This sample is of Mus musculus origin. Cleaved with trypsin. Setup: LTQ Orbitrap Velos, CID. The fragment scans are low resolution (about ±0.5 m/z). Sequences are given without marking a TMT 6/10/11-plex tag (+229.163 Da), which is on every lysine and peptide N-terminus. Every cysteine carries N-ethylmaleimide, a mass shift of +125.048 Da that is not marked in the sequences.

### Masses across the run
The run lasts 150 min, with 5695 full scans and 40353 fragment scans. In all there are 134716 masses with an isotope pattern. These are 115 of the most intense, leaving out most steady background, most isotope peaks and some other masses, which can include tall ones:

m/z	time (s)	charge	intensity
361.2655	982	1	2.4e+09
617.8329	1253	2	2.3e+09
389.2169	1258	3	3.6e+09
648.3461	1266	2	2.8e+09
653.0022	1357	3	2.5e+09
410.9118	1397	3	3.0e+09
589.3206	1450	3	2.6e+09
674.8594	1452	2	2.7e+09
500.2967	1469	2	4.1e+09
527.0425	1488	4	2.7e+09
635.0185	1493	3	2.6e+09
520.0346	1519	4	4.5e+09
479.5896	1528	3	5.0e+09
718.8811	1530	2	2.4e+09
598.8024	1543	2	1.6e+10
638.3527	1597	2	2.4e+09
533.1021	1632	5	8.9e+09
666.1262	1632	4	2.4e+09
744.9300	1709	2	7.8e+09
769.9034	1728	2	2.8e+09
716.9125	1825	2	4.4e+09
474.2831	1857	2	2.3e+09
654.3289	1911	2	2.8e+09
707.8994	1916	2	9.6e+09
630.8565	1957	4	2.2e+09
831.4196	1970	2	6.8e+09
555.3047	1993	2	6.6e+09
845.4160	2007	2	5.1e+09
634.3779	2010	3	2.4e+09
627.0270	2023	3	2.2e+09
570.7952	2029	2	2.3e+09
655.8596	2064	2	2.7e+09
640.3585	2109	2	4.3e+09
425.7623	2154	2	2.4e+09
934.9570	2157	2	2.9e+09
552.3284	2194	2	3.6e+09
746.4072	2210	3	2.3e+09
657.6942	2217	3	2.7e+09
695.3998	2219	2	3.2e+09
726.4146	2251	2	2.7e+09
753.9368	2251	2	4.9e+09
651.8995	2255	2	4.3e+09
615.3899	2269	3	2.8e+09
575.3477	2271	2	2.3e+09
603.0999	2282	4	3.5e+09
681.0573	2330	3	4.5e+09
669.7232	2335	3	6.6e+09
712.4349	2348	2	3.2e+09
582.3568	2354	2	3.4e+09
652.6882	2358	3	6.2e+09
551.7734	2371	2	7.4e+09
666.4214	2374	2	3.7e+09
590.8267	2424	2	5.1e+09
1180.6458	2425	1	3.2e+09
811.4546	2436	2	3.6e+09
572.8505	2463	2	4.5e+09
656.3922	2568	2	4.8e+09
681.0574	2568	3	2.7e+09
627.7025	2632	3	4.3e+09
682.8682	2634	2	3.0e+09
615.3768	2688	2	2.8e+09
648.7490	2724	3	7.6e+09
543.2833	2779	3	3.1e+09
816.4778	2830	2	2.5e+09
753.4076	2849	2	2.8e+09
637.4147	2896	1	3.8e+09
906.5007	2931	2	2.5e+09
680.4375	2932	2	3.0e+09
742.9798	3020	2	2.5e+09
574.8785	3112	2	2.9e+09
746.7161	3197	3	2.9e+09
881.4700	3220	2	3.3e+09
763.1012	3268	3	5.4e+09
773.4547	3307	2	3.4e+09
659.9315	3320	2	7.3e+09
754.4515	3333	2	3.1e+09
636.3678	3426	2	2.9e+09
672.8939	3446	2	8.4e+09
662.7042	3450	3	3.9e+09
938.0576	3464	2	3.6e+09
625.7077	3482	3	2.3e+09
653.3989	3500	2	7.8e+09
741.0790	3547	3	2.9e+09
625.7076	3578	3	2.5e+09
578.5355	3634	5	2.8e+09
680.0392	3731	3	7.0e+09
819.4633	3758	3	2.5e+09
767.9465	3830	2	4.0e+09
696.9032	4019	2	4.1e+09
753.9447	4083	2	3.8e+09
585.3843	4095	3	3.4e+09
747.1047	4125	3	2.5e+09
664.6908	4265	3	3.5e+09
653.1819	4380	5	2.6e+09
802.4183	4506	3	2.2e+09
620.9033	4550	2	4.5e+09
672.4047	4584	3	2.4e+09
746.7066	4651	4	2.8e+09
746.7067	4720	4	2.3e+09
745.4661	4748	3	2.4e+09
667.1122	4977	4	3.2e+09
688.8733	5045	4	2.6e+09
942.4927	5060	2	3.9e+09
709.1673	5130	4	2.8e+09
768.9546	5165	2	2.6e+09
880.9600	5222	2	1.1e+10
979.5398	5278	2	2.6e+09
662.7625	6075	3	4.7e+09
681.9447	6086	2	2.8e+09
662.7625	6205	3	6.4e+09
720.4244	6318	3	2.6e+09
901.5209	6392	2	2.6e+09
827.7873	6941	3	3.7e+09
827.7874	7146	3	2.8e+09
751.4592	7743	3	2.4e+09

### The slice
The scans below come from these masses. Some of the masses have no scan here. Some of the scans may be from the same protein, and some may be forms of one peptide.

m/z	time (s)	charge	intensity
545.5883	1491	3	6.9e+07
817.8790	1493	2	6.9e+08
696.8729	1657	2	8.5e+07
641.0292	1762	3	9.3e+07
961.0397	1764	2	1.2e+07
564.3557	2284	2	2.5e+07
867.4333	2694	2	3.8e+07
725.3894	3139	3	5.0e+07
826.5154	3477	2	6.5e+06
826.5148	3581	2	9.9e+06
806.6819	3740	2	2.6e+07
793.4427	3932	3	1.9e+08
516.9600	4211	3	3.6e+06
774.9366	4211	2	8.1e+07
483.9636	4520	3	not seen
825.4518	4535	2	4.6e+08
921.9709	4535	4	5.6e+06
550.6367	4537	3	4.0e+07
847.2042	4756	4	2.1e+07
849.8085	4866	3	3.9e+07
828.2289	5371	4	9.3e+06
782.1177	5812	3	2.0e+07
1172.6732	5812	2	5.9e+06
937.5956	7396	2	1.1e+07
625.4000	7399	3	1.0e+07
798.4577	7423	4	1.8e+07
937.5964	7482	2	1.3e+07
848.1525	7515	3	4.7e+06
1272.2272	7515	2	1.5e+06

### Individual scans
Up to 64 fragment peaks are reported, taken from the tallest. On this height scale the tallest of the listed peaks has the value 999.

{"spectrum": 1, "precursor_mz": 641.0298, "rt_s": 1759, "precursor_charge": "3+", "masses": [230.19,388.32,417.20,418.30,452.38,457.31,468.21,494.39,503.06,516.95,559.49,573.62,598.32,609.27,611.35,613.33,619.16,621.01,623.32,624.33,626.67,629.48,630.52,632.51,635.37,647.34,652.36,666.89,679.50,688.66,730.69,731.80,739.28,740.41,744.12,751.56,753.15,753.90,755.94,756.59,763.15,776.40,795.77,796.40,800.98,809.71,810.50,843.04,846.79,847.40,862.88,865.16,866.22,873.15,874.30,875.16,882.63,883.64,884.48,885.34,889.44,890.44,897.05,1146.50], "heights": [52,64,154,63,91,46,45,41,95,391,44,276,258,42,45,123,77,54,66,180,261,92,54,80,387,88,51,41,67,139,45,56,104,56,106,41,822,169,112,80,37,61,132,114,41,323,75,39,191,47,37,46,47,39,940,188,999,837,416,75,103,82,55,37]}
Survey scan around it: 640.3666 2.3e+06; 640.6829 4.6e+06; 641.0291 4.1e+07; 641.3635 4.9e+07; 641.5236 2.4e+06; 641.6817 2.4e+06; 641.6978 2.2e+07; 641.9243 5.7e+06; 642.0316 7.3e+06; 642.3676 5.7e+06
Peaks accounted for: 874.30 = b11++ | 753.15 = b9++ | 516.95 = b5++ | 635.37 = precursor-H2O+++ | 809.71 = b10++ | 573.62 = b6++ or y9++ | 417.20 = y3+ | 688.66 = b8++ | 795.77 = y11++ | 744.12 = b9-H2O++ or y10-NH3++ | 889.44 = y7+ | 452.38 = b4++ | 647.34 = y5+ | 388.32 = b3++ | 776.40 = y6+ | 1146.50 = y9+
First choice: TSKQELETELER
How sure: 99%
Source protein: Golgin subfamily A member 5 (Golga5, Q9QYE6)

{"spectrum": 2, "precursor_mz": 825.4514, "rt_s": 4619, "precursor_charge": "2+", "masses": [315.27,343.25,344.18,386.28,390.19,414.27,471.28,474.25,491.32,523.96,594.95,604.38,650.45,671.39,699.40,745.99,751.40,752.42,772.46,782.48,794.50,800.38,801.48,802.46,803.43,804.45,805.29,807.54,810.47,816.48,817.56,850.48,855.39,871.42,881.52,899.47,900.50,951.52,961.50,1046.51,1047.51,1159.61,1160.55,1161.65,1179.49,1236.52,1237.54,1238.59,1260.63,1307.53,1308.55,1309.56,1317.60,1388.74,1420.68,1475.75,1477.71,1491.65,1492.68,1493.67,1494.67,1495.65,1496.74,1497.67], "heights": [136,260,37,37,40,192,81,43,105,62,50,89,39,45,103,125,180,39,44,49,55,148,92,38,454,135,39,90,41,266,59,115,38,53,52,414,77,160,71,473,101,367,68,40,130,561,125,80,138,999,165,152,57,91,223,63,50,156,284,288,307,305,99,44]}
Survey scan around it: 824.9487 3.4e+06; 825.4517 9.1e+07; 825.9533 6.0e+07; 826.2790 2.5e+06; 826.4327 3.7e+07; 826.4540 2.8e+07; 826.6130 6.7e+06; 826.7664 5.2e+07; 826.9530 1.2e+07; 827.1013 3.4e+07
Peaks accounted for: 1307.53 = y12+ | 1236.52 = y11+ | 1046.51 = b7+ | 899.47 = b6+ | 1159.61 = b8+ | 816.48 = precursor-H2O++ | 343.25 = b1+ | 414.27 = b2+ | 751.40 = y7+ | 1308.55 = y12+ isotope | 951.52 = y9+ | 800.38 = b5+ | 1260.63 = b9+ | 315.27 = a1+ | 1179.49 = y10+ | 1237.54 = y11+ isotope | 850.48 = y8+ | 491.32 = y5+ | 699.40 = b4+ | 1047.51 = b7+ isotope | 801.48 = b5+ isotope | 1388.74 = b11+ | 604.38 = y6+ | 471.28 = b3+ | 900.50 = b6+ isotope | 1160.55 = b8+ isotope | 1475.75 = b12+ | 1317.60 = b10+ | 871.42 = a6+ | 881.52 = b6-H2O+ | 782.48 = b5-H2O+ | 671.39 = a4+ | 772.46 = a5+ | 474.25 = y5-NH3+ | 390.19 = y4+ | 752.42 = y7+ isotope | 386.28 = a2+
First choice: LAGCTVFITGASR
How sure: 99%
Source protein: Hydroxysteroid dehydrogenase-like protein 2 (Hsdl2, Q2TPA8)

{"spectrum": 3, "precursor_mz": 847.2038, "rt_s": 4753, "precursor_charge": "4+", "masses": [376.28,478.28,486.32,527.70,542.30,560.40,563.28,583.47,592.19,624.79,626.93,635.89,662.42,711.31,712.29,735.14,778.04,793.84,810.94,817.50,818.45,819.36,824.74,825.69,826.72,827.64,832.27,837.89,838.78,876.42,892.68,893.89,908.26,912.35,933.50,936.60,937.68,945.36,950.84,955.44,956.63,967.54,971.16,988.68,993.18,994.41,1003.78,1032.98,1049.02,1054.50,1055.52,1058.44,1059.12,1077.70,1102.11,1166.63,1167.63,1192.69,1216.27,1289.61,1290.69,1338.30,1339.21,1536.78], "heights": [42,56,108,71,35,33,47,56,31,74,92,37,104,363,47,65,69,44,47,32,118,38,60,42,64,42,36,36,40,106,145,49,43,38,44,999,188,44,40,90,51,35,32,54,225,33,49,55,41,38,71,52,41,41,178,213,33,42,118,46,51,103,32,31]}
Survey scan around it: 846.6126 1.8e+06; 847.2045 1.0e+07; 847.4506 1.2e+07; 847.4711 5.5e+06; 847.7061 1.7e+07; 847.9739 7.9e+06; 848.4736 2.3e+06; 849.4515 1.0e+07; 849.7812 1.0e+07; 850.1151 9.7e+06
Peaks accounted for: 936.60 = y14++ | 711.31 = b4+ | 993.18 = y15++ | 1102.11 = y17++ | 892.68 = y21+++ | 1216.27 = y19++ | 486.32 = b2+ | 662.42 = y15+++ | 1338.30 = y21++ | 955.44 = b6+ | 1055.52 = y9+ | 583.47 = b3+ | 956.63 = b6+ isotope | 712.29 = b4+ isotope | 1192.69 = y10+ | 1054.50 = b7+
First choice: QQPQPFVQ[+0.9840]SMLPQKPHFGAVEETFR
How sure: 95%
Source protein: Hydroxysteroid dehydrogenase-like protein 2 (Hsdl2, Q2TPA8)

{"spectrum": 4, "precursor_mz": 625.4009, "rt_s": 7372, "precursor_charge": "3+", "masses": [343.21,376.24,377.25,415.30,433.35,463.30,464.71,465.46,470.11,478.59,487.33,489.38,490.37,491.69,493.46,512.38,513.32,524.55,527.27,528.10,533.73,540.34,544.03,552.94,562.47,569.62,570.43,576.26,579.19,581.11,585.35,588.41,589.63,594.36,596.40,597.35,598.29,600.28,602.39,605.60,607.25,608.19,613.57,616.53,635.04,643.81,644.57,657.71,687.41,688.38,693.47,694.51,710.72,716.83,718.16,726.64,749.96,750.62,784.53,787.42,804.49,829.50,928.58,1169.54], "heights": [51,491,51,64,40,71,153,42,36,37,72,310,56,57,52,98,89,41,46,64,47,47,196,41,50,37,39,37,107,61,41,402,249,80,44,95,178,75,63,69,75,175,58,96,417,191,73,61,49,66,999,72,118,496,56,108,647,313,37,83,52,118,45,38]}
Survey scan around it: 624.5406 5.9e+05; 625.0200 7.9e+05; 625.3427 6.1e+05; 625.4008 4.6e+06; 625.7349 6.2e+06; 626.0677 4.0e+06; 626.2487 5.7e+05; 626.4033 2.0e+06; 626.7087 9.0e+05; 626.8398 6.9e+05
Peaks accounted for: 693.47 = b11++ | 749.96 = b12++ | 376.24 = y1+ | 635.04 = b10-H2O++ | 588.41 = y3+ | 489.38 = y2+ | 643.81 = b10++ | 464.71 = b6++ or y7-H2O++ | 829.50 = b5+ | 594.36 = b9++ | 490.37 = y2+ isotope | 718.16 = y11++ | 493.46 = b7++ | 343.21 = b1+ | 377.25 = y1+ isotope | 687.41 = y4+ | 928.58 = b6+ | 570.43 = y3-H2O+
First choice: LPYLLVGDSVVLK
How sure: 99%
Source protein: Protein O-glucosyltransferase 2 (Poglut2, Q9JHP7)

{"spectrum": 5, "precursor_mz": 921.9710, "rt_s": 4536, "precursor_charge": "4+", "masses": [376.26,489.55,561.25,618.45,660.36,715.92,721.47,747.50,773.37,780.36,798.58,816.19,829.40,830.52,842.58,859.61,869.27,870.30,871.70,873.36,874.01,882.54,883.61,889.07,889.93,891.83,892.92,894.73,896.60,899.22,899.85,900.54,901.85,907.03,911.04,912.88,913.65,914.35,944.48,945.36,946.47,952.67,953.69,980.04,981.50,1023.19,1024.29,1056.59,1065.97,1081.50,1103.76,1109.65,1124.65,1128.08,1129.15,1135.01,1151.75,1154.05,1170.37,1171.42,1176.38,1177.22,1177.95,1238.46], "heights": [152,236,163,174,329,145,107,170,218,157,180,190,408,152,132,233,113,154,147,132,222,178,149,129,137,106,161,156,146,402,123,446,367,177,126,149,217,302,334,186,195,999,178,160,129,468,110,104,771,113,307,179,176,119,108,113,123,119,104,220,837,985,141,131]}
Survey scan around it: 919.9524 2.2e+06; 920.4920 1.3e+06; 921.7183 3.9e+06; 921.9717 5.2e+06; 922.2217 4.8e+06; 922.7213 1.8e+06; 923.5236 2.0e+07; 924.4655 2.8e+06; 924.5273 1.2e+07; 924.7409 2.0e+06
Peaks accounted for: 952.67 = y18+++ | 1065.97 = b23+++ | 1023.19 = b22+++ | 829.40 = b7+ | 901.85 = b19+++ | 944.48 = b8+ | 1103.76 = b24+++ | 914.35 = y17+++ | 489.55 = y2+ | 945.36 = b8+ isotope | 1109.65 = y7+ | 618.45 = y3+ | 747.50 = y4+ | 830.52 = b7+ isotope | 376.26 = y1+ | 715.92 = b10++ | 981.50 = y6+ | 1081.50 = y22+++
First choice: GGVLSADDKEEMCRIEEEQSFEELK isolated at M+1
How sure: 99%
Source protein: Vacuolar protein sorting 13D (Vps13d, B1ART2)

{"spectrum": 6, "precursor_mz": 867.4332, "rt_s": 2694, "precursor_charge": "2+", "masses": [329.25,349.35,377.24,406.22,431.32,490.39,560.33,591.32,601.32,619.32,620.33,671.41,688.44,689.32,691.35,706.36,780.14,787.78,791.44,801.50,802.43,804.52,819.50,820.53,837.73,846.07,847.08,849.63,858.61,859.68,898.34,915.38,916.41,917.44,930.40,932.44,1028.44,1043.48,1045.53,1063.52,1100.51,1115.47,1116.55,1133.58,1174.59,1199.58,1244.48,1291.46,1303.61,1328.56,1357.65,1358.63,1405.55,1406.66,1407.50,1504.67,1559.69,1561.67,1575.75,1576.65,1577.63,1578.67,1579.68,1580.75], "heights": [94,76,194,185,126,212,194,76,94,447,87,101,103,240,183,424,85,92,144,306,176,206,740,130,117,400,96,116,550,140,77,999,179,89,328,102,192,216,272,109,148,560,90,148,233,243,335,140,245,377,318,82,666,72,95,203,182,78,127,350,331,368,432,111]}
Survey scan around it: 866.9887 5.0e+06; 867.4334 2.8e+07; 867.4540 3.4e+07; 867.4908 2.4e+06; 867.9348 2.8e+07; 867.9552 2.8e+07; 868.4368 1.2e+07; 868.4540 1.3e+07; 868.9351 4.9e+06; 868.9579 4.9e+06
Peaks accounted for: 915.38 = y9-NH3+ | 1405.55 = y12+ | 858.61 = precursor-H2O++ | 1328.56 = b9+ | 930.40 = b5+ | 1045.53 = y10-H2O+ | 1199.58 = b8+ | 1043.48 = b6+ | 804.52 = y8+ | 406.22 = y4+ | 691.35 = y7+ | 1559.69 = b12+ | 916.41 = y9-NH3+ isotope | 1100.51 = b7+ | 1291.46 = y11+ | 1063.52 = y10+ | 932.44 = y9+ | 671.41 = b3+ | 329.25 = b1+ | 1406.66 = y12+ isotope
First choice: VNCMQLGVESSGR
How sure: 99%
Source protein: Vacuolar protein sorting 13D (Vps13d, B1ART2)

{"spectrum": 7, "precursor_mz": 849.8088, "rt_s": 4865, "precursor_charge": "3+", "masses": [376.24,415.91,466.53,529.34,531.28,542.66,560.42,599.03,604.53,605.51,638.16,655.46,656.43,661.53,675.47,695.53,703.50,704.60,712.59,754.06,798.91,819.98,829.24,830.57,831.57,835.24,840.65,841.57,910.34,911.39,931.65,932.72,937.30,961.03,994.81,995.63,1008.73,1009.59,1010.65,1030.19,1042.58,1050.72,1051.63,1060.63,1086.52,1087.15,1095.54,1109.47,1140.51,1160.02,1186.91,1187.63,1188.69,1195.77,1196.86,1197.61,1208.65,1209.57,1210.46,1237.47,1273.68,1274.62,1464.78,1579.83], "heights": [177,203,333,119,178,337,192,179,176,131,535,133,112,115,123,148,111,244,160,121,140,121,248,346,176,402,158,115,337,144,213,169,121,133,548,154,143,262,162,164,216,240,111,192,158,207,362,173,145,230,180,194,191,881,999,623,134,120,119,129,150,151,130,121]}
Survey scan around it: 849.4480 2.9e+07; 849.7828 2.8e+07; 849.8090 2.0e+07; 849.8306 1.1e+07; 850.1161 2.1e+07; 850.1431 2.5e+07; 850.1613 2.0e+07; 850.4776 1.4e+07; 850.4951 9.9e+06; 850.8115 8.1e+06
Peaks accounted for: 830.57 = y3+ | 910.34 = b6+ | 466.53 = y4++ | 704.60 = y8++ | 1042.58 = y5-H2O+ | 931.65 = y4+ | 415.91 = y3++ | 1060.63 = y5+ | 531.28 = b3+ | 376.24 = y1+ | 831.57 = y3+ isotope | 604.53 = y6++ | 1109.47 = y15++ | 1086.52 = b15++ | 695.53 = y8-H2O++ | 1140.51 = b8+ | 911.39 = b6+ isotope | 754.06 = y9++ | 819.98 = y10++
First choice: TAEYSEMVSLFETPKK
How sure: 99%
Source protein: Vacuolar protein sorting 13D (Vps13d, B1ART2)

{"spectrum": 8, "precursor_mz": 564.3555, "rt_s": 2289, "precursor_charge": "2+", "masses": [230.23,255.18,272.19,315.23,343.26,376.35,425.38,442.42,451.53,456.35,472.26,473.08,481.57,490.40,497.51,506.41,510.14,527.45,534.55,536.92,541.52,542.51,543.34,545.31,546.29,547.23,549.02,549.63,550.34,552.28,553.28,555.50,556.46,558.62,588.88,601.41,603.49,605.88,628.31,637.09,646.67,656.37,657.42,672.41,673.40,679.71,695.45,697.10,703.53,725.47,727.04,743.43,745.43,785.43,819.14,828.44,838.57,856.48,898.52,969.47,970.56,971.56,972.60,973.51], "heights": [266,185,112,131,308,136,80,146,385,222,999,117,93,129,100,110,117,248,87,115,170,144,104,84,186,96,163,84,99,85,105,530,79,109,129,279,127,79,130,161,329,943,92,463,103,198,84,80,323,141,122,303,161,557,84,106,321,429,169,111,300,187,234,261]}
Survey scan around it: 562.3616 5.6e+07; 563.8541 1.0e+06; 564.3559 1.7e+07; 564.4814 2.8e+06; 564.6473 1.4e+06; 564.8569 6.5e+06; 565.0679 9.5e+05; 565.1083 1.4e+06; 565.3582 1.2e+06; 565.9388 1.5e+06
Peaks accounted for: 472.26 = y4+ | 656.37 = b4+ | 785.43 = y7+ | 555.50 = precursor-H2O++ | 672.41 = y6+ | 856.48 = b6+ | 343.26 = b1+ | 743.43 = b5+ | 601.41 = y5+ | 527.45 = b3+ | 456.35 = b2+ | 255.18 = y2-NH3+ | 725.47 = b5-H2O+ | 315.23 = a1+ | 473.08 = y4+ isotope | 272.19 = y2+ | 673.40 = y6+ isotope | 657.42 = b4+ isotope
First choice: LLAESLPR
How sure: 99%
Source protein: Vacuolar protein sorting 13D (Vps13d, B1ART2)

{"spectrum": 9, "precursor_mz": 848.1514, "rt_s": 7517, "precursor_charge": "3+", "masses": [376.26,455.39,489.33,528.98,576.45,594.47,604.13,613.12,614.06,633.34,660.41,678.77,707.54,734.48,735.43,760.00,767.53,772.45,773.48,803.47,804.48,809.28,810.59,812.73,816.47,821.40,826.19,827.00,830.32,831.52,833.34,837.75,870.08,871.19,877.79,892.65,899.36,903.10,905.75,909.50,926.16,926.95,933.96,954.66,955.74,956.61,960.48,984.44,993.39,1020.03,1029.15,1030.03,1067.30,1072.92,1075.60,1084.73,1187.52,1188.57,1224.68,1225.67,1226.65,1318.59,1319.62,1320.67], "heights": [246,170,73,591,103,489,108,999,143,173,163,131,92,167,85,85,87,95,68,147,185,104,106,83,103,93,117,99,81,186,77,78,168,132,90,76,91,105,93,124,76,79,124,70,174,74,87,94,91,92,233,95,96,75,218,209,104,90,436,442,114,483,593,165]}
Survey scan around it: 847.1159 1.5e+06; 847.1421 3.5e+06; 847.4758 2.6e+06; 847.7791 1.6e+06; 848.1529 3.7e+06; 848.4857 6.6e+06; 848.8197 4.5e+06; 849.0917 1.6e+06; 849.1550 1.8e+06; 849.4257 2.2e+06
Peaks accounted for: 613.12 = y11++ | 528.98 = b8++ | 594.47 = b9++ | 1318.59 = b10+ | 1224.68 = y11+ | 376.26 = y1+ | 955.74 = b17++ | 633.34 = y4+ | 803.47 = y6+ | 909.50 = b7+ | 1187.52 = b9+ | 576.45 = y3+ | 984.44 = b18++ | 821.40 = b14++ | 1188.57 = b9+ isotope | 489.33 = y2+
First choice: GPQVQGLFMMPPAGVGLGSLK
How sure: 90%
Source protein: Vacuolar protein sorting 13D (Vps13d, B1ART2)

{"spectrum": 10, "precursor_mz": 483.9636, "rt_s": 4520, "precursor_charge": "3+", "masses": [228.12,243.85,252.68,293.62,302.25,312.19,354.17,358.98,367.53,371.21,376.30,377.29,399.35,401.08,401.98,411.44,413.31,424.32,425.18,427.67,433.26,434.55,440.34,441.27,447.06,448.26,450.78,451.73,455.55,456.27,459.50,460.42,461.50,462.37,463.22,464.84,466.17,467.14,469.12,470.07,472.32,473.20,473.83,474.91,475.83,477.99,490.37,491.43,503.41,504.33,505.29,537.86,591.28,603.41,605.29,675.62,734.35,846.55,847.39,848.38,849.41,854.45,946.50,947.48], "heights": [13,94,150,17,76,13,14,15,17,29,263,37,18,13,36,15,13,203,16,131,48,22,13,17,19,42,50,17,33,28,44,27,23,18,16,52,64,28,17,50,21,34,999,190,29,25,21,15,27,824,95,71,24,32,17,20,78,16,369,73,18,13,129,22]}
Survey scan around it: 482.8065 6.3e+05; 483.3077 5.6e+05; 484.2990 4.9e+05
Peaks accounted for: 473.83 = b6++ | 504.33 = y2+ | 847.39 = b5+ | 376.30 = y1+ | 424.32 = b5++ | 252.68 = y2++ | 946.50 = b6+ | 505.29 = y2+ isotope | 734.35 = b4+ | 302.25 = y3++ | 848.38 = b5+ isotope | 377.29 = y1+ isotope | 603.41 = y3+ | 591.28 = a3+ | 947.48 = b6+ isotope | 472.32 = b2+
First choice: EIFDLVQK
How sure: 98%
Source protein: E3 ubiquitin-protein ligase RNF149 (Rnf149, Q3U2C5)

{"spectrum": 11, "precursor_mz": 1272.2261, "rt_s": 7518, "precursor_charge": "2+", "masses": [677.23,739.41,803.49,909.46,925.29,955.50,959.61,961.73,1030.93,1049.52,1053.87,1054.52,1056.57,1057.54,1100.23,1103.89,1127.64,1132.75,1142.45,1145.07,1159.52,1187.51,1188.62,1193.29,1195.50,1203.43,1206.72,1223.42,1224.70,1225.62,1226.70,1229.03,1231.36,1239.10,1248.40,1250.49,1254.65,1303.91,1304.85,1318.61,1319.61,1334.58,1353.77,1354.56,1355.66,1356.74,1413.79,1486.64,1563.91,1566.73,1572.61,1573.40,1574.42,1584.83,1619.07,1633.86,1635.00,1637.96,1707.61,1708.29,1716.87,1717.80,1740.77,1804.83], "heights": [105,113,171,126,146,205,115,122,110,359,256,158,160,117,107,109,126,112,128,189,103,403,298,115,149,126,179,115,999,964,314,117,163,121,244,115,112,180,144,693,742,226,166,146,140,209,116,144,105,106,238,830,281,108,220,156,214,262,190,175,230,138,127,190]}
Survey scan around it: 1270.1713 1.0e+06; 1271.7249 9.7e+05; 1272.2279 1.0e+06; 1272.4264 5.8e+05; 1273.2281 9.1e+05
Peaks accounted for: 1224.70 = y11+ | 1225.62 = y11+ isotope | 1318.61 = b10+ | 1187.51 = b9+ | 1188.62 = b9+ isotope | 1206.72 = y11-H2O+ | 803.49 = y6+ | 1056.57 = b8+ | 1633.86 = y14+ | 1486.64 = y13+ | 1127.64 = y10+ | 909.46 = b7+ | 1057.54 = b8+ isotope | 959.61 = y8+ | 739.41 = b5+ | 1566.73 = b13-NH3+ | 1159.52 = a9+
First choice: GPQVQGLFMMPPAGVGLGSLK isolated at M+1
How sure: 90%
Source protein: Vacuolar protein sorting 13D (Vps13d, B1ART2)

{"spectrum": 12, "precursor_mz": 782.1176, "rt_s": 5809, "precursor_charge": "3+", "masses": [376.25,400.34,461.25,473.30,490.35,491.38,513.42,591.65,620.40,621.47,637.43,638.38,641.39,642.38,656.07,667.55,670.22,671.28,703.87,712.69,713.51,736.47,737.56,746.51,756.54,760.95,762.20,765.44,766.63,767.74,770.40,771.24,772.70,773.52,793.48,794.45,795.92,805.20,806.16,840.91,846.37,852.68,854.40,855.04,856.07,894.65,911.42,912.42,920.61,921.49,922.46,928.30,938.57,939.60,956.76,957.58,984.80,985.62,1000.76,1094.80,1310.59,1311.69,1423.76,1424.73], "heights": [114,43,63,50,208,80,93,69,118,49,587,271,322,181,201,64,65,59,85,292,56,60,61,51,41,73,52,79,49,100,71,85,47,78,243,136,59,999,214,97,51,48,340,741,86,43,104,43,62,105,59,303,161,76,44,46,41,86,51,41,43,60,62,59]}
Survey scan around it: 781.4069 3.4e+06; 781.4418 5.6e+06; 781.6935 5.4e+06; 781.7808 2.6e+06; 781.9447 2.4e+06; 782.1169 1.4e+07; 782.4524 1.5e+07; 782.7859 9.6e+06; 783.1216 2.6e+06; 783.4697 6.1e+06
Peaks accounted for: 805.20 = b13++ | 637.43 = y3+ | 854.40 = b14++ | 641.39 = b4+ | 928.30 = b15++ | 712.69 = b11++ | 638.38 = y3+ isotope | 793.48 = y5+ | 490.35 = y2+ | 656.07 = b10++ | 938.57 = b7+ | 794.45 = y5+ isotope | 620.40 = y3-NH3+ | 376.25 = y1+ | 921.49 = y6+ | 513.42 = b3+ | 703.87 = y10++ | 491.38 = y2+ isotope | 939.60 = b7+ isotope | 461.25 = y6++ | 1423.76 = b11+ | 920.61 = b7-H2O+ | 736.47 = y4+ | 922.46 = y6+ isotope | 1424.73 = b11+ isotope | 473.30 = y2-NH3+ | 621.47 = y3-NH3+ isotope | 852.68 = y13++ | 400.34 = b2+ | 1310.59 = b10+
First choice: AVLQPSINEEIQGVFNK
How sure: 99%
Source protein: Deoxynucleotidyltransferase terminal-interacting protein 1 (Dnttip1, Q99LB0)

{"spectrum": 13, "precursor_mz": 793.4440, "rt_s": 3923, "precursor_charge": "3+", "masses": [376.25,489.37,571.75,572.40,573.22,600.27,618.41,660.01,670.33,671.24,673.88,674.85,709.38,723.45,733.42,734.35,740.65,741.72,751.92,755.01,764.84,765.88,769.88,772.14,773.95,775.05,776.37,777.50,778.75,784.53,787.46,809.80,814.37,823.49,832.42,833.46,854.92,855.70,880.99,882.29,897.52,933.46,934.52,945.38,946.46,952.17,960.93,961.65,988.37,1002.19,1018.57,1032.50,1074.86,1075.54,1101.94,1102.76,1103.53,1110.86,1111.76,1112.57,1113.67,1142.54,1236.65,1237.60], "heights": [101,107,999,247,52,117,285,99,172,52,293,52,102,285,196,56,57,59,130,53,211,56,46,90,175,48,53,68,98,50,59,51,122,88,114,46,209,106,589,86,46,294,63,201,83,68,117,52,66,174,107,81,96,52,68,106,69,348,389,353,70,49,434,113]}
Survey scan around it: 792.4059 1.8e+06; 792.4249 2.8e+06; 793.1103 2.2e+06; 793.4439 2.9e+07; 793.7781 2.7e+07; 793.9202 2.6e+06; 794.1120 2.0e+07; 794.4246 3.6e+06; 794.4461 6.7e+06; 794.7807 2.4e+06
Peaks accounted for: 571.75 = b6++ | 880.99 = b12++ | 1236.65 = y9+ | 933.46 = y6+ | 673.88 = b8++ | 723.45 = b9++ | 618.41 = y3+ | 854.92 = y11++ | 945.38 = b13++ | 733.42 = y4+ | 773.95 = b10++ | 1002.19 = b14++ | 670.33 = b4+ | 600.27 = b7++ | 960.93 = y13++ | 832.42 = y5+ | 1237.60 = y9+ isotope | 489.37 = y2+ | 1018.57 = y14++ | 376.25 = y1+ | 823.49 = b11++ | 1032.50 = y7+ | 952.17 = y13-H2O++ | 934.52 = y6+ isotope | 787.46 = precursor-H2O+++ | 734.35 = y4+ isotope | 671.24 = b4+ isotope | 1142.54 = b6+ | 833.46 = y5+ isotope
First choice: IDDD[-18.0106]KDGFVTVDELK
How sure: 65%
Could also be: IDD[-18.0106]DKDGFVTVDELK, probability 20%; ID[-18.0106]DDKDGFVTVDELK, probability 5%
Positional isomers that this scan does not fully resolve.
Source protein: Calumenin (Calu, O35887)

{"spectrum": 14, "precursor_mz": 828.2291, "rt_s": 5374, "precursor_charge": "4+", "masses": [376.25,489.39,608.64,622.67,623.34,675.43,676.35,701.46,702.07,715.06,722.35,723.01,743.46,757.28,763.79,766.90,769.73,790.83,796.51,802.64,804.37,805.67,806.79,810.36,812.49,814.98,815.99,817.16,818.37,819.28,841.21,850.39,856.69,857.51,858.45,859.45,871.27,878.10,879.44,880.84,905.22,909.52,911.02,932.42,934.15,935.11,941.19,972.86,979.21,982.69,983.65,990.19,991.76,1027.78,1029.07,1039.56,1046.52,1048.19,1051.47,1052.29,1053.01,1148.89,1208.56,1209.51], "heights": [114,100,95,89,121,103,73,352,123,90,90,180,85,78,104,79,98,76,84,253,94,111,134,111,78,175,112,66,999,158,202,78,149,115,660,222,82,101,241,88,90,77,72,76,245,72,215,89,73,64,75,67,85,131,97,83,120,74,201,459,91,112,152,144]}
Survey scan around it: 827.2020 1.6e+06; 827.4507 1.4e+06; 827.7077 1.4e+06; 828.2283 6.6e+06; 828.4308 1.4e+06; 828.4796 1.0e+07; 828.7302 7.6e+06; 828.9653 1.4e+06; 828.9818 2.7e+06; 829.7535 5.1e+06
Peaks accounted for: 818.37 = y16+++ | 858.45 = b6+ | 701.46 = b13+++ | 802.64 = b16+++ | 934.15 = y13++ | 859.45 = b6+ isotope | 841.21 = y11++ | 1051.47 = b13++ | 1208.56 = y9+ | 856.69 = y17+++ | 1209.51 = y9+ isotope | 376.25 = y1+ | 675.43 = y4+ | 489.39 = y2+ | 608.64 = b7++ | 804.37 = y5+ | 722.35 = b9++ | 743.46 = b5+ | 991.76 = y14++ | 1048.19 = y15++ | 990.19 = y21+++ | 982.69 = y14-H2O++
First choice: LGMIVDKIDADKDGFVTEGELK
How sure: 99%
Source protein: a variant or close relative of Calumenin (Calu, O35887)

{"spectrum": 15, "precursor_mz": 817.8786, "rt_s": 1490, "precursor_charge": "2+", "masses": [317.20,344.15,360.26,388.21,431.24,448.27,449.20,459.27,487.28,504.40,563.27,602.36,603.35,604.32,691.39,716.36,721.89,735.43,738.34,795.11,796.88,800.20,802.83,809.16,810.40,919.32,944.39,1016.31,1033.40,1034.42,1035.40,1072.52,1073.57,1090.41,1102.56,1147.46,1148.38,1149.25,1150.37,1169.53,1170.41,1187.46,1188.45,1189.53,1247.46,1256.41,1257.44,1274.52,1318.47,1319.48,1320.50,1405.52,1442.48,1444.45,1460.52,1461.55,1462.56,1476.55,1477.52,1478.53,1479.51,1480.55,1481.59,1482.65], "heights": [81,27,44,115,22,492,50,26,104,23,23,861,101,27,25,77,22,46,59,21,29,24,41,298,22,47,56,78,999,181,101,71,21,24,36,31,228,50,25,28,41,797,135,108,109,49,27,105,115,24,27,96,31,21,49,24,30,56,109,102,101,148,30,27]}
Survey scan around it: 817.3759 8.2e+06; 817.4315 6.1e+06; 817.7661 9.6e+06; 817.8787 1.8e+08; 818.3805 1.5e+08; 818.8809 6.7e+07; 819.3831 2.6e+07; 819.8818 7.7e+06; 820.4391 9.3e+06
Peaks accounted for: 1033.40 = y7+ | 602.36 = b4+ | 1187.46 = b8+ | 448.27 = y3+ | 809.16 = precursor-H2O++ | 1148.38 = y8+ | 1034.42 = y7+ isotope | 1188.45 = b8+ isotope | 388.21 = b2+ | 1318.47 = y10+ | 1247.46 = y9+ | 1274.52 = b9+ | 487.28 = b3+ | 603.35 = b4+ isotope | 317.20 = b1+ | 1016.31 = y7-NH3+ | 716.36 = b5+ | 1072.52 = b7+ | 944.39 = b6+ | 449.20 = y3+ isotope | 1149.25 = y8+ isotope | 1460.52 = b10+ | 919.32 = y6+ | 360.26 = a2+ | 1170.41 = b8-NH3+ | 1169.53 = b8-H2O+ | 344.15 = y2-NH3+ | 459.27 = a3+ | 691.39 = y5+ | 1319.48 = y10+ isotope | 1461.55 = b10+ isotope | 563.27 = y4+ | 431.24 = y3-NH3+ | 1073.57 = b7+ isotope
First choice: SAVDNCQDSWR
How sure: 99%
Source protein: 6-phosphogluconate dehydrogenase, decarboxylating (Pgd, Q9DCD0)

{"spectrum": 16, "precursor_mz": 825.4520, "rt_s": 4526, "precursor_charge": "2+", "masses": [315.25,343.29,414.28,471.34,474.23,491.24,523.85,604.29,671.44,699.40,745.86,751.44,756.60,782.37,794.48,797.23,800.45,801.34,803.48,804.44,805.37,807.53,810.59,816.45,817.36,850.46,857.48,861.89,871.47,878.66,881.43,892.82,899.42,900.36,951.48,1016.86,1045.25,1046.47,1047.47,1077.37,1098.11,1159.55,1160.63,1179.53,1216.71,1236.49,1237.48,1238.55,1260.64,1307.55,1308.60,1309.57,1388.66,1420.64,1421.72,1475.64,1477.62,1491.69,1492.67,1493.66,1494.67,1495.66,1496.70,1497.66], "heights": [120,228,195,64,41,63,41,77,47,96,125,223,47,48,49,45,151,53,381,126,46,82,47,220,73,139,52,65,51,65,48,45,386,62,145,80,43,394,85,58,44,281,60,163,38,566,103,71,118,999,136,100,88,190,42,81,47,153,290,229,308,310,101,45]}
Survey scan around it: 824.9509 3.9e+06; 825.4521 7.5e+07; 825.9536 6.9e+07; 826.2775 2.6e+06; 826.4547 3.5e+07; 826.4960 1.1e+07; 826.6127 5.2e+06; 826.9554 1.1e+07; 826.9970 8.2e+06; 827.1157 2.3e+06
Same precursor as scan 2, but 2 min earlier. Shared peaks include that scan's y5+, y6+, y7+, y8+, y9+, y10+, y11+ and y12+.
Peaks accounted for: 1307.55 = y12+ | 1236.49 = y11+ | 1046.47 = b7+ | 899.42 = b6+ | 1159.55 = b8+ | 343.29 = b1+ | 751.44 = y7+ | 816.45 = precursor-H2O++ | 414.28 = b2+ | 1179.53 = y10+ | 800.45 = b5+ | 951.48 = y9+ | 850.46 = y8+ | 1308.60 = y12+ isotope | 315.25 = a1+ | 1260.64 = b9+ | 1237.48 = y11+ isotope | 699.40 = b4+ | 1388.66 = b11+ | 1047.47 = b7+ isotope | 1475.64 = b12+ | 604.29 = y6+ | 471.34 = b3+ | 491.24 = y5+ | 900.36 = b6+ isotope | 1160.63 = b8+ isotope | 801.34 = b5+ isotope | 871.47 = a6+ | 881.43 = b6-H2O+ | 782.37 = b5-H2O+ | 671.44 = a4+ | 474.23 = y5-NH3+
First choice: LAGCTVFITGASR
How sure: 99%
Source protein: Hydroxysteroid dehydrogenase-like protein 2 (Hsdl2, Q2TPA8)

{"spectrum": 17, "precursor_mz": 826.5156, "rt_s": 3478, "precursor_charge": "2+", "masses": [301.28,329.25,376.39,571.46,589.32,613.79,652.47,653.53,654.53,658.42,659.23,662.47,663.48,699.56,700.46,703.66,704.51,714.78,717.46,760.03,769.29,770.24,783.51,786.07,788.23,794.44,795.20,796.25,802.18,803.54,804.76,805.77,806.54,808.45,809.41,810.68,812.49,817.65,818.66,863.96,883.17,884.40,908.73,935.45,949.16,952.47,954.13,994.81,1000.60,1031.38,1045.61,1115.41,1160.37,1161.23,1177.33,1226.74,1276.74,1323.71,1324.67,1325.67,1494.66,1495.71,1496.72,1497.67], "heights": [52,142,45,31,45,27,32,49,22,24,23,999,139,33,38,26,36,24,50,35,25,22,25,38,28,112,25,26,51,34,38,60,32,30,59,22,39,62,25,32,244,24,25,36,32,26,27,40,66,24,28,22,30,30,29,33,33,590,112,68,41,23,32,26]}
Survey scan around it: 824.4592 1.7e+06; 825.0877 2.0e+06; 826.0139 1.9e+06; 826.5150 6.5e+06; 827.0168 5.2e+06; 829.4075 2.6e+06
Peaks accounted for: 662.47 = y10++ | 1323.71 = y10+ | 329.25 = b1+ | 1324.67 = y10+ isotope | 794.44 = a6+ | 1000.60 = y7+ | 301.28 = a1+ | 717.46 = y4+ | 589.32 = y3+ | 376.39 = y1+ | 812.49 = y5-H2O+ | 700.46 = y4-NH3+ | 935.45 = b7+ | 1226.74 = y9+ | 1276.74 = b10+ | 652.47 = b4+ | 571.46 = y3-H2O+ | 1045.61 = b8-H2O+
First choice: VPPEGLLQNVK
How sure: 90%
Source protein: Vacuolar protein sorting 13D (Vps13d, B1ART2)

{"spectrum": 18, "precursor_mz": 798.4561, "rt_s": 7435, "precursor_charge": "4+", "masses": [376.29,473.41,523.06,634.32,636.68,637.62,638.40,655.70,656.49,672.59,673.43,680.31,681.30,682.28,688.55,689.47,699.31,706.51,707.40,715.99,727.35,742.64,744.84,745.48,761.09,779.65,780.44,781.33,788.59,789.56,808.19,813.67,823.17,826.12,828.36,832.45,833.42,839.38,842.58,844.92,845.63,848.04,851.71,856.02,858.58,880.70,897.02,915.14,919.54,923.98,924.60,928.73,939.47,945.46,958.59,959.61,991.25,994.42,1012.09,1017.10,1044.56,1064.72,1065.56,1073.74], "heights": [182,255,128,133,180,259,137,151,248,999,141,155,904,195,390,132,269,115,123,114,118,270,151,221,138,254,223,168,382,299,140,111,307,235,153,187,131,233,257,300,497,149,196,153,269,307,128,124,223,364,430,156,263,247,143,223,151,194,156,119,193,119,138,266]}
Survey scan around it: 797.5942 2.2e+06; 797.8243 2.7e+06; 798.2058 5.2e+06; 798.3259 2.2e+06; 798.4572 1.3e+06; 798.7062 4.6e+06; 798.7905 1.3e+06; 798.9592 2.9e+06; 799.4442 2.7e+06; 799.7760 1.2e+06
Peaks accounted for: 688.55 = y10++ | 788.59 = y12++ | 923.98 = y15++ | 880.70 = y14++ | 844.92 = y13++ | 1073.74 = y18++ | 945.46 = b7+ | 959.61 = y16++ | 851.71 = b15++ | 1044.56 = b8+ | 832.45 = b6+ | 958.59 = b17++ | 808.19 = b14++
First choice: FGGIDILVNNASAISLTNTLDTPTKR isolated at M+1
How sure: 75%
Could also be: FGGIDILVNNASAISLTN[+0.9840]TLDTPTKR, probability 10%; something else, probability 15%
Source protein: Hydroxysteroid dehydrogenase-like protein 2 (Hsdl2, Q2TPA8)

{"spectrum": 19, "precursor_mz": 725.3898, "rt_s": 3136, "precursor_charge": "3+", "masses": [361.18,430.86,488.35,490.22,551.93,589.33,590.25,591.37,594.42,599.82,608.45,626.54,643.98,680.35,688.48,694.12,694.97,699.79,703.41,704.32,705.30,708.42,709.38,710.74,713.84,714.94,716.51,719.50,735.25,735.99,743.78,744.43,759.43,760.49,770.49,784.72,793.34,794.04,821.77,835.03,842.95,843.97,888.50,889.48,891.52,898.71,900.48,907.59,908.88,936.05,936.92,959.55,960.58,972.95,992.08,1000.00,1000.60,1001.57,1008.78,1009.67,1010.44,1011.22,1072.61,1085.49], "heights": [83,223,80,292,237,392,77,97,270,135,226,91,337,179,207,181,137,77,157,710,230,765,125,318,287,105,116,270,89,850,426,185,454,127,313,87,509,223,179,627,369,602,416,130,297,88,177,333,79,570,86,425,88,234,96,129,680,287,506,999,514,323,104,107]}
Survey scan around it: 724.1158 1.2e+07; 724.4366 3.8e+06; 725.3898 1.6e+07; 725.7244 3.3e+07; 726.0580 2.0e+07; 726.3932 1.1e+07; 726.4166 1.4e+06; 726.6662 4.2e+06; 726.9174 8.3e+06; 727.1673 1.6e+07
Peaks accounted for: 735.99 = y13++ | 708.42 = b10++ | 704.32 = b4+ | 1000.60 = b16++ | 843.97 = b13++ | 936.05 = b15++ | 793.34 = y14++ or b12++ | 759.43 = y7+ | 743.78 = b11++ | 959.55 = y9+ | 888.50 = y8+ | 589.33 = y5+ or b3+ | 842.95 = y15++ | 643.98 = b9++ | 907.59 = y16++ | 891.52 = b14-H2O++ | 490.22 = b2+ | 719.50 = precursor-H2O+++ | 551.93 = b7++ | 705.30 = b4+ isotope | 608.45 = b8++ | 430.86 = b5++ | 688.48 = y6+ | 900.48 = b14++ | 889.48 = y8+ isotope | 760.49 = y7+ isotope | 1085.49 = b7-NH3+ | 1072.61 = y10+ | 960.58 = y9+ isotope | 361.18 = b1+ | 488.35 = y4+
First choice: MEVDRQNLAEAVTLAER
How sure: 99%
Source protein: Golgin subfamily A member 5 (Golga5, Q9QYE6)

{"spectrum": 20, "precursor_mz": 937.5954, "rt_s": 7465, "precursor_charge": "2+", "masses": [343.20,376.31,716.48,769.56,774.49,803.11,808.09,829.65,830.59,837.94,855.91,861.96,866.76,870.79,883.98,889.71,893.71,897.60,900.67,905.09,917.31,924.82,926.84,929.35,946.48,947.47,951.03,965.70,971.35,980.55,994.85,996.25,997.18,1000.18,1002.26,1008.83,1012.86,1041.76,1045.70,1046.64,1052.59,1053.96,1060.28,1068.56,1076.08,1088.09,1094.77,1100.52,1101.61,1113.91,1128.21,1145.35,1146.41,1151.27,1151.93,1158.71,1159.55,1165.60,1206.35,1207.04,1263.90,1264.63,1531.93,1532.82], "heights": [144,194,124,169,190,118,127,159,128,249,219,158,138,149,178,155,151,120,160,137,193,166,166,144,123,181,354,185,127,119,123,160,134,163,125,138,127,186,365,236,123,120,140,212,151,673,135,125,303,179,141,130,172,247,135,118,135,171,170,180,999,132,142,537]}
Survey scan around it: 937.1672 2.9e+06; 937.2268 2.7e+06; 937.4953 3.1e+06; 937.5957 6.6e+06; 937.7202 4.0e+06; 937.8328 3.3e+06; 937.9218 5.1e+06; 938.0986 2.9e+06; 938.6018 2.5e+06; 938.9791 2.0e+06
Same neutral mass as scan 4, in a different charge state, but 2 min later. Shared peaks include scan 4's b1+, b5+ and y1+.
Peaks accounted for: 1045.70 = y8+ | 1046.64 = y8+ isotope | 376.31 = y1+ | 774.49 = y5+ | 829.65 = b5+ | 889.71 = y6+ | 343.20 = b1+ | 1531.93 = y12+ | 1100.52 = b8+ | 716.48 = b4+ | 946.48 = y7+ | 1158.71 = y9+
First choice: LPYLLVGDSVVLK
How sure: 90%
Source protein: Protein O-glucosyltransferase 2 (Poglut2, Q9JHP7)

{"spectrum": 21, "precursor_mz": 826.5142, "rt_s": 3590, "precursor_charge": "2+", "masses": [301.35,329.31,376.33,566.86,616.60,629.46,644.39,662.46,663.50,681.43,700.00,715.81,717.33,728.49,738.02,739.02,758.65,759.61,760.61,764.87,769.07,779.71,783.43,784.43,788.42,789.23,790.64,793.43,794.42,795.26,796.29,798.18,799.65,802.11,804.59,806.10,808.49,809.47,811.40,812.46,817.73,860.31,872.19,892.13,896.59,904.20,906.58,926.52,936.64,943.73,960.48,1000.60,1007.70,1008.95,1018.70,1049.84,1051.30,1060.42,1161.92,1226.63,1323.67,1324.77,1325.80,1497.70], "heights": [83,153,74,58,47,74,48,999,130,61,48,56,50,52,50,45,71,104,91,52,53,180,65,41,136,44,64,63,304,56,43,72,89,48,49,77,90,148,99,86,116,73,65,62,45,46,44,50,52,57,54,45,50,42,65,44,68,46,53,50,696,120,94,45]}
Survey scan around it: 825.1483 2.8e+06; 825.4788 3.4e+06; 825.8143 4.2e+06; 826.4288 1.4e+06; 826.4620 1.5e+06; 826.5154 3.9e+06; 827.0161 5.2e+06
Peaks accounted for: 662.46 = y10++ | 1323.67 = y10+ | 329.31 = b1+ | 1324.77 = y10+ isotope | 817.73 = precursor-H2O++ | 301.35 = a1+ | 376.33 = y1+ | 681.43 = a5+ | 943.73 = y6+ | 717.33 = y4+ | 1226.63 = y9+ | 804.59 = b6-H2O+ | 1000.60 = y7+
First choice: VPPEGLLQNVK
How sure: 50%
Could also be: something else, probability 50%
Source protein: Vacuolar protein sorting 13D (Vps13d, B1ART2), if the peptide is right

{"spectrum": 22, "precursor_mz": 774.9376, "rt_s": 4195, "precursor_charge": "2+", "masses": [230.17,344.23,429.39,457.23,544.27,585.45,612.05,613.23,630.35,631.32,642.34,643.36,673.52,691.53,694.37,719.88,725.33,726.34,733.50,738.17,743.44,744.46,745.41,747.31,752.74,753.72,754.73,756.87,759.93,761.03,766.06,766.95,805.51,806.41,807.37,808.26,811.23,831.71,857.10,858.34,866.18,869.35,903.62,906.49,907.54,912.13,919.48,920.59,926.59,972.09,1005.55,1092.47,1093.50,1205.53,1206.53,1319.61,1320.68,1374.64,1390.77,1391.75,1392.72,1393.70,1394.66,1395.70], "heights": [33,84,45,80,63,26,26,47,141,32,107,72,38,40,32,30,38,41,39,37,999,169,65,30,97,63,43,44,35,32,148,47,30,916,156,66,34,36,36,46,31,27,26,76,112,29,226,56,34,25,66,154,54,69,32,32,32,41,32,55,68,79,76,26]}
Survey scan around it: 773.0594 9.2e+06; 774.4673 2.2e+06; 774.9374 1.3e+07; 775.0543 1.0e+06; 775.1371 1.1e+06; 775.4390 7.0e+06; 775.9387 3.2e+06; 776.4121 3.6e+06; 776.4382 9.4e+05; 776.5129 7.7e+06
Peaks accounted for: 743.44 = y7+ | 806.41 = b5+ | 919.48 = b6+ | 744.46 = y7+ isotope | 807.37 = b5+ isotope | 1092.47 = y10+ | 766.06 = precursor-H2O++ | 630.35 = y6+ | 344.23 = b1+ | 457.23 = b2+ | 1005.55 = y9+ | 544.27 = b3+ | 920.59 = b6+ isotope | 1093.50 = y10+ isotope | 613.23 = y6-NH3+ | 429.39 = a2+ | 726.34 = y7-NH3+ | 1374.64 = b11+ | 725.33 = y7-H2O+ | 631.32 = y6+ isotope
First choice: NLSFDIPTGSLR
How sure: 99%
Source protein: Vacuolar protein sorting 13D (Vps13d, B1ART2)

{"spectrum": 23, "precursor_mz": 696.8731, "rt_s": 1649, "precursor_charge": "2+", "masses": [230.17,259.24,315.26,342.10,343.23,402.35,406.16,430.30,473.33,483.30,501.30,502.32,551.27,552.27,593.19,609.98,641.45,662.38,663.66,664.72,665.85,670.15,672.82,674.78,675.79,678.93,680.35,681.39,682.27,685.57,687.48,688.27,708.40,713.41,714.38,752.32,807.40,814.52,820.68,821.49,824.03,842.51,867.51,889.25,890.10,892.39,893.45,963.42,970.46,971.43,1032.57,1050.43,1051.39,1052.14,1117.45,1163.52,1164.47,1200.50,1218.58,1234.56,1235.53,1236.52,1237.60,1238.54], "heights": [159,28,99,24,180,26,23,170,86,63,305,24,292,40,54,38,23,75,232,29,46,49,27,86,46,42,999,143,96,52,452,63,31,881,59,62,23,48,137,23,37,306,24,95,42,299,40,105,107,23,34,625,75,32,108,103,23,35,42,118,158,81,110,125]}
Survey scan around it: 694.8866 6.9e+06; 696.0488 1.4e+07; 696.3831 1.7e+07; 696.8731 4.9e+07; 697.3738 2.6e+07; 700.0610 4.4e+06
Peaks accounted for: 680.35 = y5+ | 713.41 = b5+ | 1050.43 = y9+ | 687.48 = precursor-H2O++ | 842.51 = b6+ | 501.30 = b3+ | 892.39 = y7+ | 551.27 = y4+ | 343.23 = b1+ | 430.30 = b2+ | 681.39 = y5+ isotope | 1117.45 = b8+ | 970.46 = b7+ | 963.42 = y8+ | 315.26 = a1+ | 473.33 = a3+ | 1051.39 = y9+ isotope | 662.38 = y5-H2O+ | 483.30 = b3-H2O+ | 714.38 = b5+ isotope | 814.52 = a6+ | 1218.58 = b9+ | 893.45 = y7+ isotope | 552.27 = y4+ isotope | 1200.50 = b9-H2O+ | 1032.57 = y9-H2O+ | 402.35 = a2+ | 502.32 = b3+ isotope | 406.16 = y3-NH3+ | 971.43 = b7+ isotope
First choice: ISAPDEQFTR
How sure: 99%
Source protein: Protein O-glucosyltransferase 2 (Poglut2, Q9JHP7)

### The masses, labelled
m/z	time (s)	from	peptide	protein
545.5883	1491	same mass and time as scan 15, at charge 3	SAVDNCQDSWR	Pgd
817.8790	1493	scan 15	SAVDNCQDSWR	Pgd
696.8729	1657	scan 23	ISAPDEQFTR	Poglut2
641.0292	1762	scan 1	TSKQELETELER	Golga5
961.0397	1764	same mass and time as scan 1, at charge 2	TSKQELETELER	Golga5
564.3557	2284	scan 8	LLAESLPR	Vps13d
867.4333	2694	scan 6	VNCMQLGVESSGR	Vps13d
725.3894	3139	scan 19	MEVDRQNLAEAVTLAER	Golga5
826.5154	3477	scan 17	VPPEGLLQNVK	Vps13d
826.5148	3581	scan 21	VPPEGLLQNVK (only a guess)	Vps13d, if the peptide is right
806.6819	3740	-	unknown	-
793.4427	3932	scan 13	IDDD[-18.0106]KDGFVTVDELK (site uncertain)	Calu
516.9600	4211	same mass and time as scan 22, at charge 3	NLSFDIPTGSLR	Vps13d
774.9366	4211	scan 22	NLSFDIPTGSLR	Vps13d
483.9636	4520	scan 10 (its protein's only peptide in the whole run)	EIFDLVQK	Rnf149 (rests on one peptide)
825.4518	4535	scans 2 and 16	LAGCTVFITGASR	Hsdl2
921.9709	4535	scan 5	GGVLSADDKEEMCRIEEEQSFEELK isolated at M+1	Vps13d
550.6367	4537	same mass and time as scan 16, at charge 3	LAGCTVFITGASR	Hsdl2
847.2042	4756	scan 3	QQPQPFVQ[+0.9840]SMLPQKPHFGAVEETFR	Hsdl2
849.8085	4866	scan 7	TAEYSEMVSLFETPKK	Vps13d
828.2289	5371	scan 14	LGMIVDKIDADKDGFVTEGELK	a variant or close relative of Calu
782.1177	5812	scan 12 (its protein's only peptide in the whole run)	AVLQPSINEEIQGVFNK	Dnttip1 (rests on one peptide)
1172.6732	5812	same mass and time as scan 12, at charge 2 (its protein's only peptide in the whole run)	AVLQPSINEEIQGVFNK	Dnttip1 (rests on one peptide)
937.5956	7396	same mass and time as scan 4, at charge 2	LPYLLVGDSVVLK	Poglut2
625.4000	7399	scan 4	LPYLLVGDSVVLK	Poglut2
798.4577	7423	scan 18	FGGIDILVNNASAISLTNTLDTPTKR isolated at M+1 (modification uncertain)	Hsdl2
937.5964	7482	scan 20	LPYLLVGDSVVLK	Poglut2
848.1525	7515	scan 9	GPQVQGLFMMPPAGVGLGSLK	Vps13d
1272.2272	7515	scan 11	GPQVQGLFMMPPAGVGLGSLK isolated at M+1	Vps13d

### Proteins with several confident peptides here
- Scans 1 and 19: 2 peptides of Golgin subfamily A member 5 (Golga5, Q9QYE6). These scans cover residues 380-396 and 524-535 of its 729 residues.
- Scans 2, 3, 16 and 18: 3 peptides of Hydroxysteroid dehydrogenase-like protein 2 (Hsdl2, Q2TPA8). These scans cover residues 8-20, 92-117 and 363-387 of its 490 residues.
- Scans 4, 20 and 23: 2 peptides of Protein O-glucosyltransferase 2 (Poglut2, Q9JHP7). These scans cover residues 75-84 and 377-389 of its 502 residues.
- Scans 5, 6, 7, 8, 9, 11, 17 and 22: 7 peptides of Vacuolar protein sorting 13D (Vps13d, B1ART2). These scans cover residues 363-387, 536-543, 962-974, 1026-1037, 1334-1349, 1847-1857 and 2100-2120 of its 4390 residues. Scan 21 may belong here too.
- Scans 13 and 14: 2 peptides of Calumenin (Calu, O35887) or of its close relatives.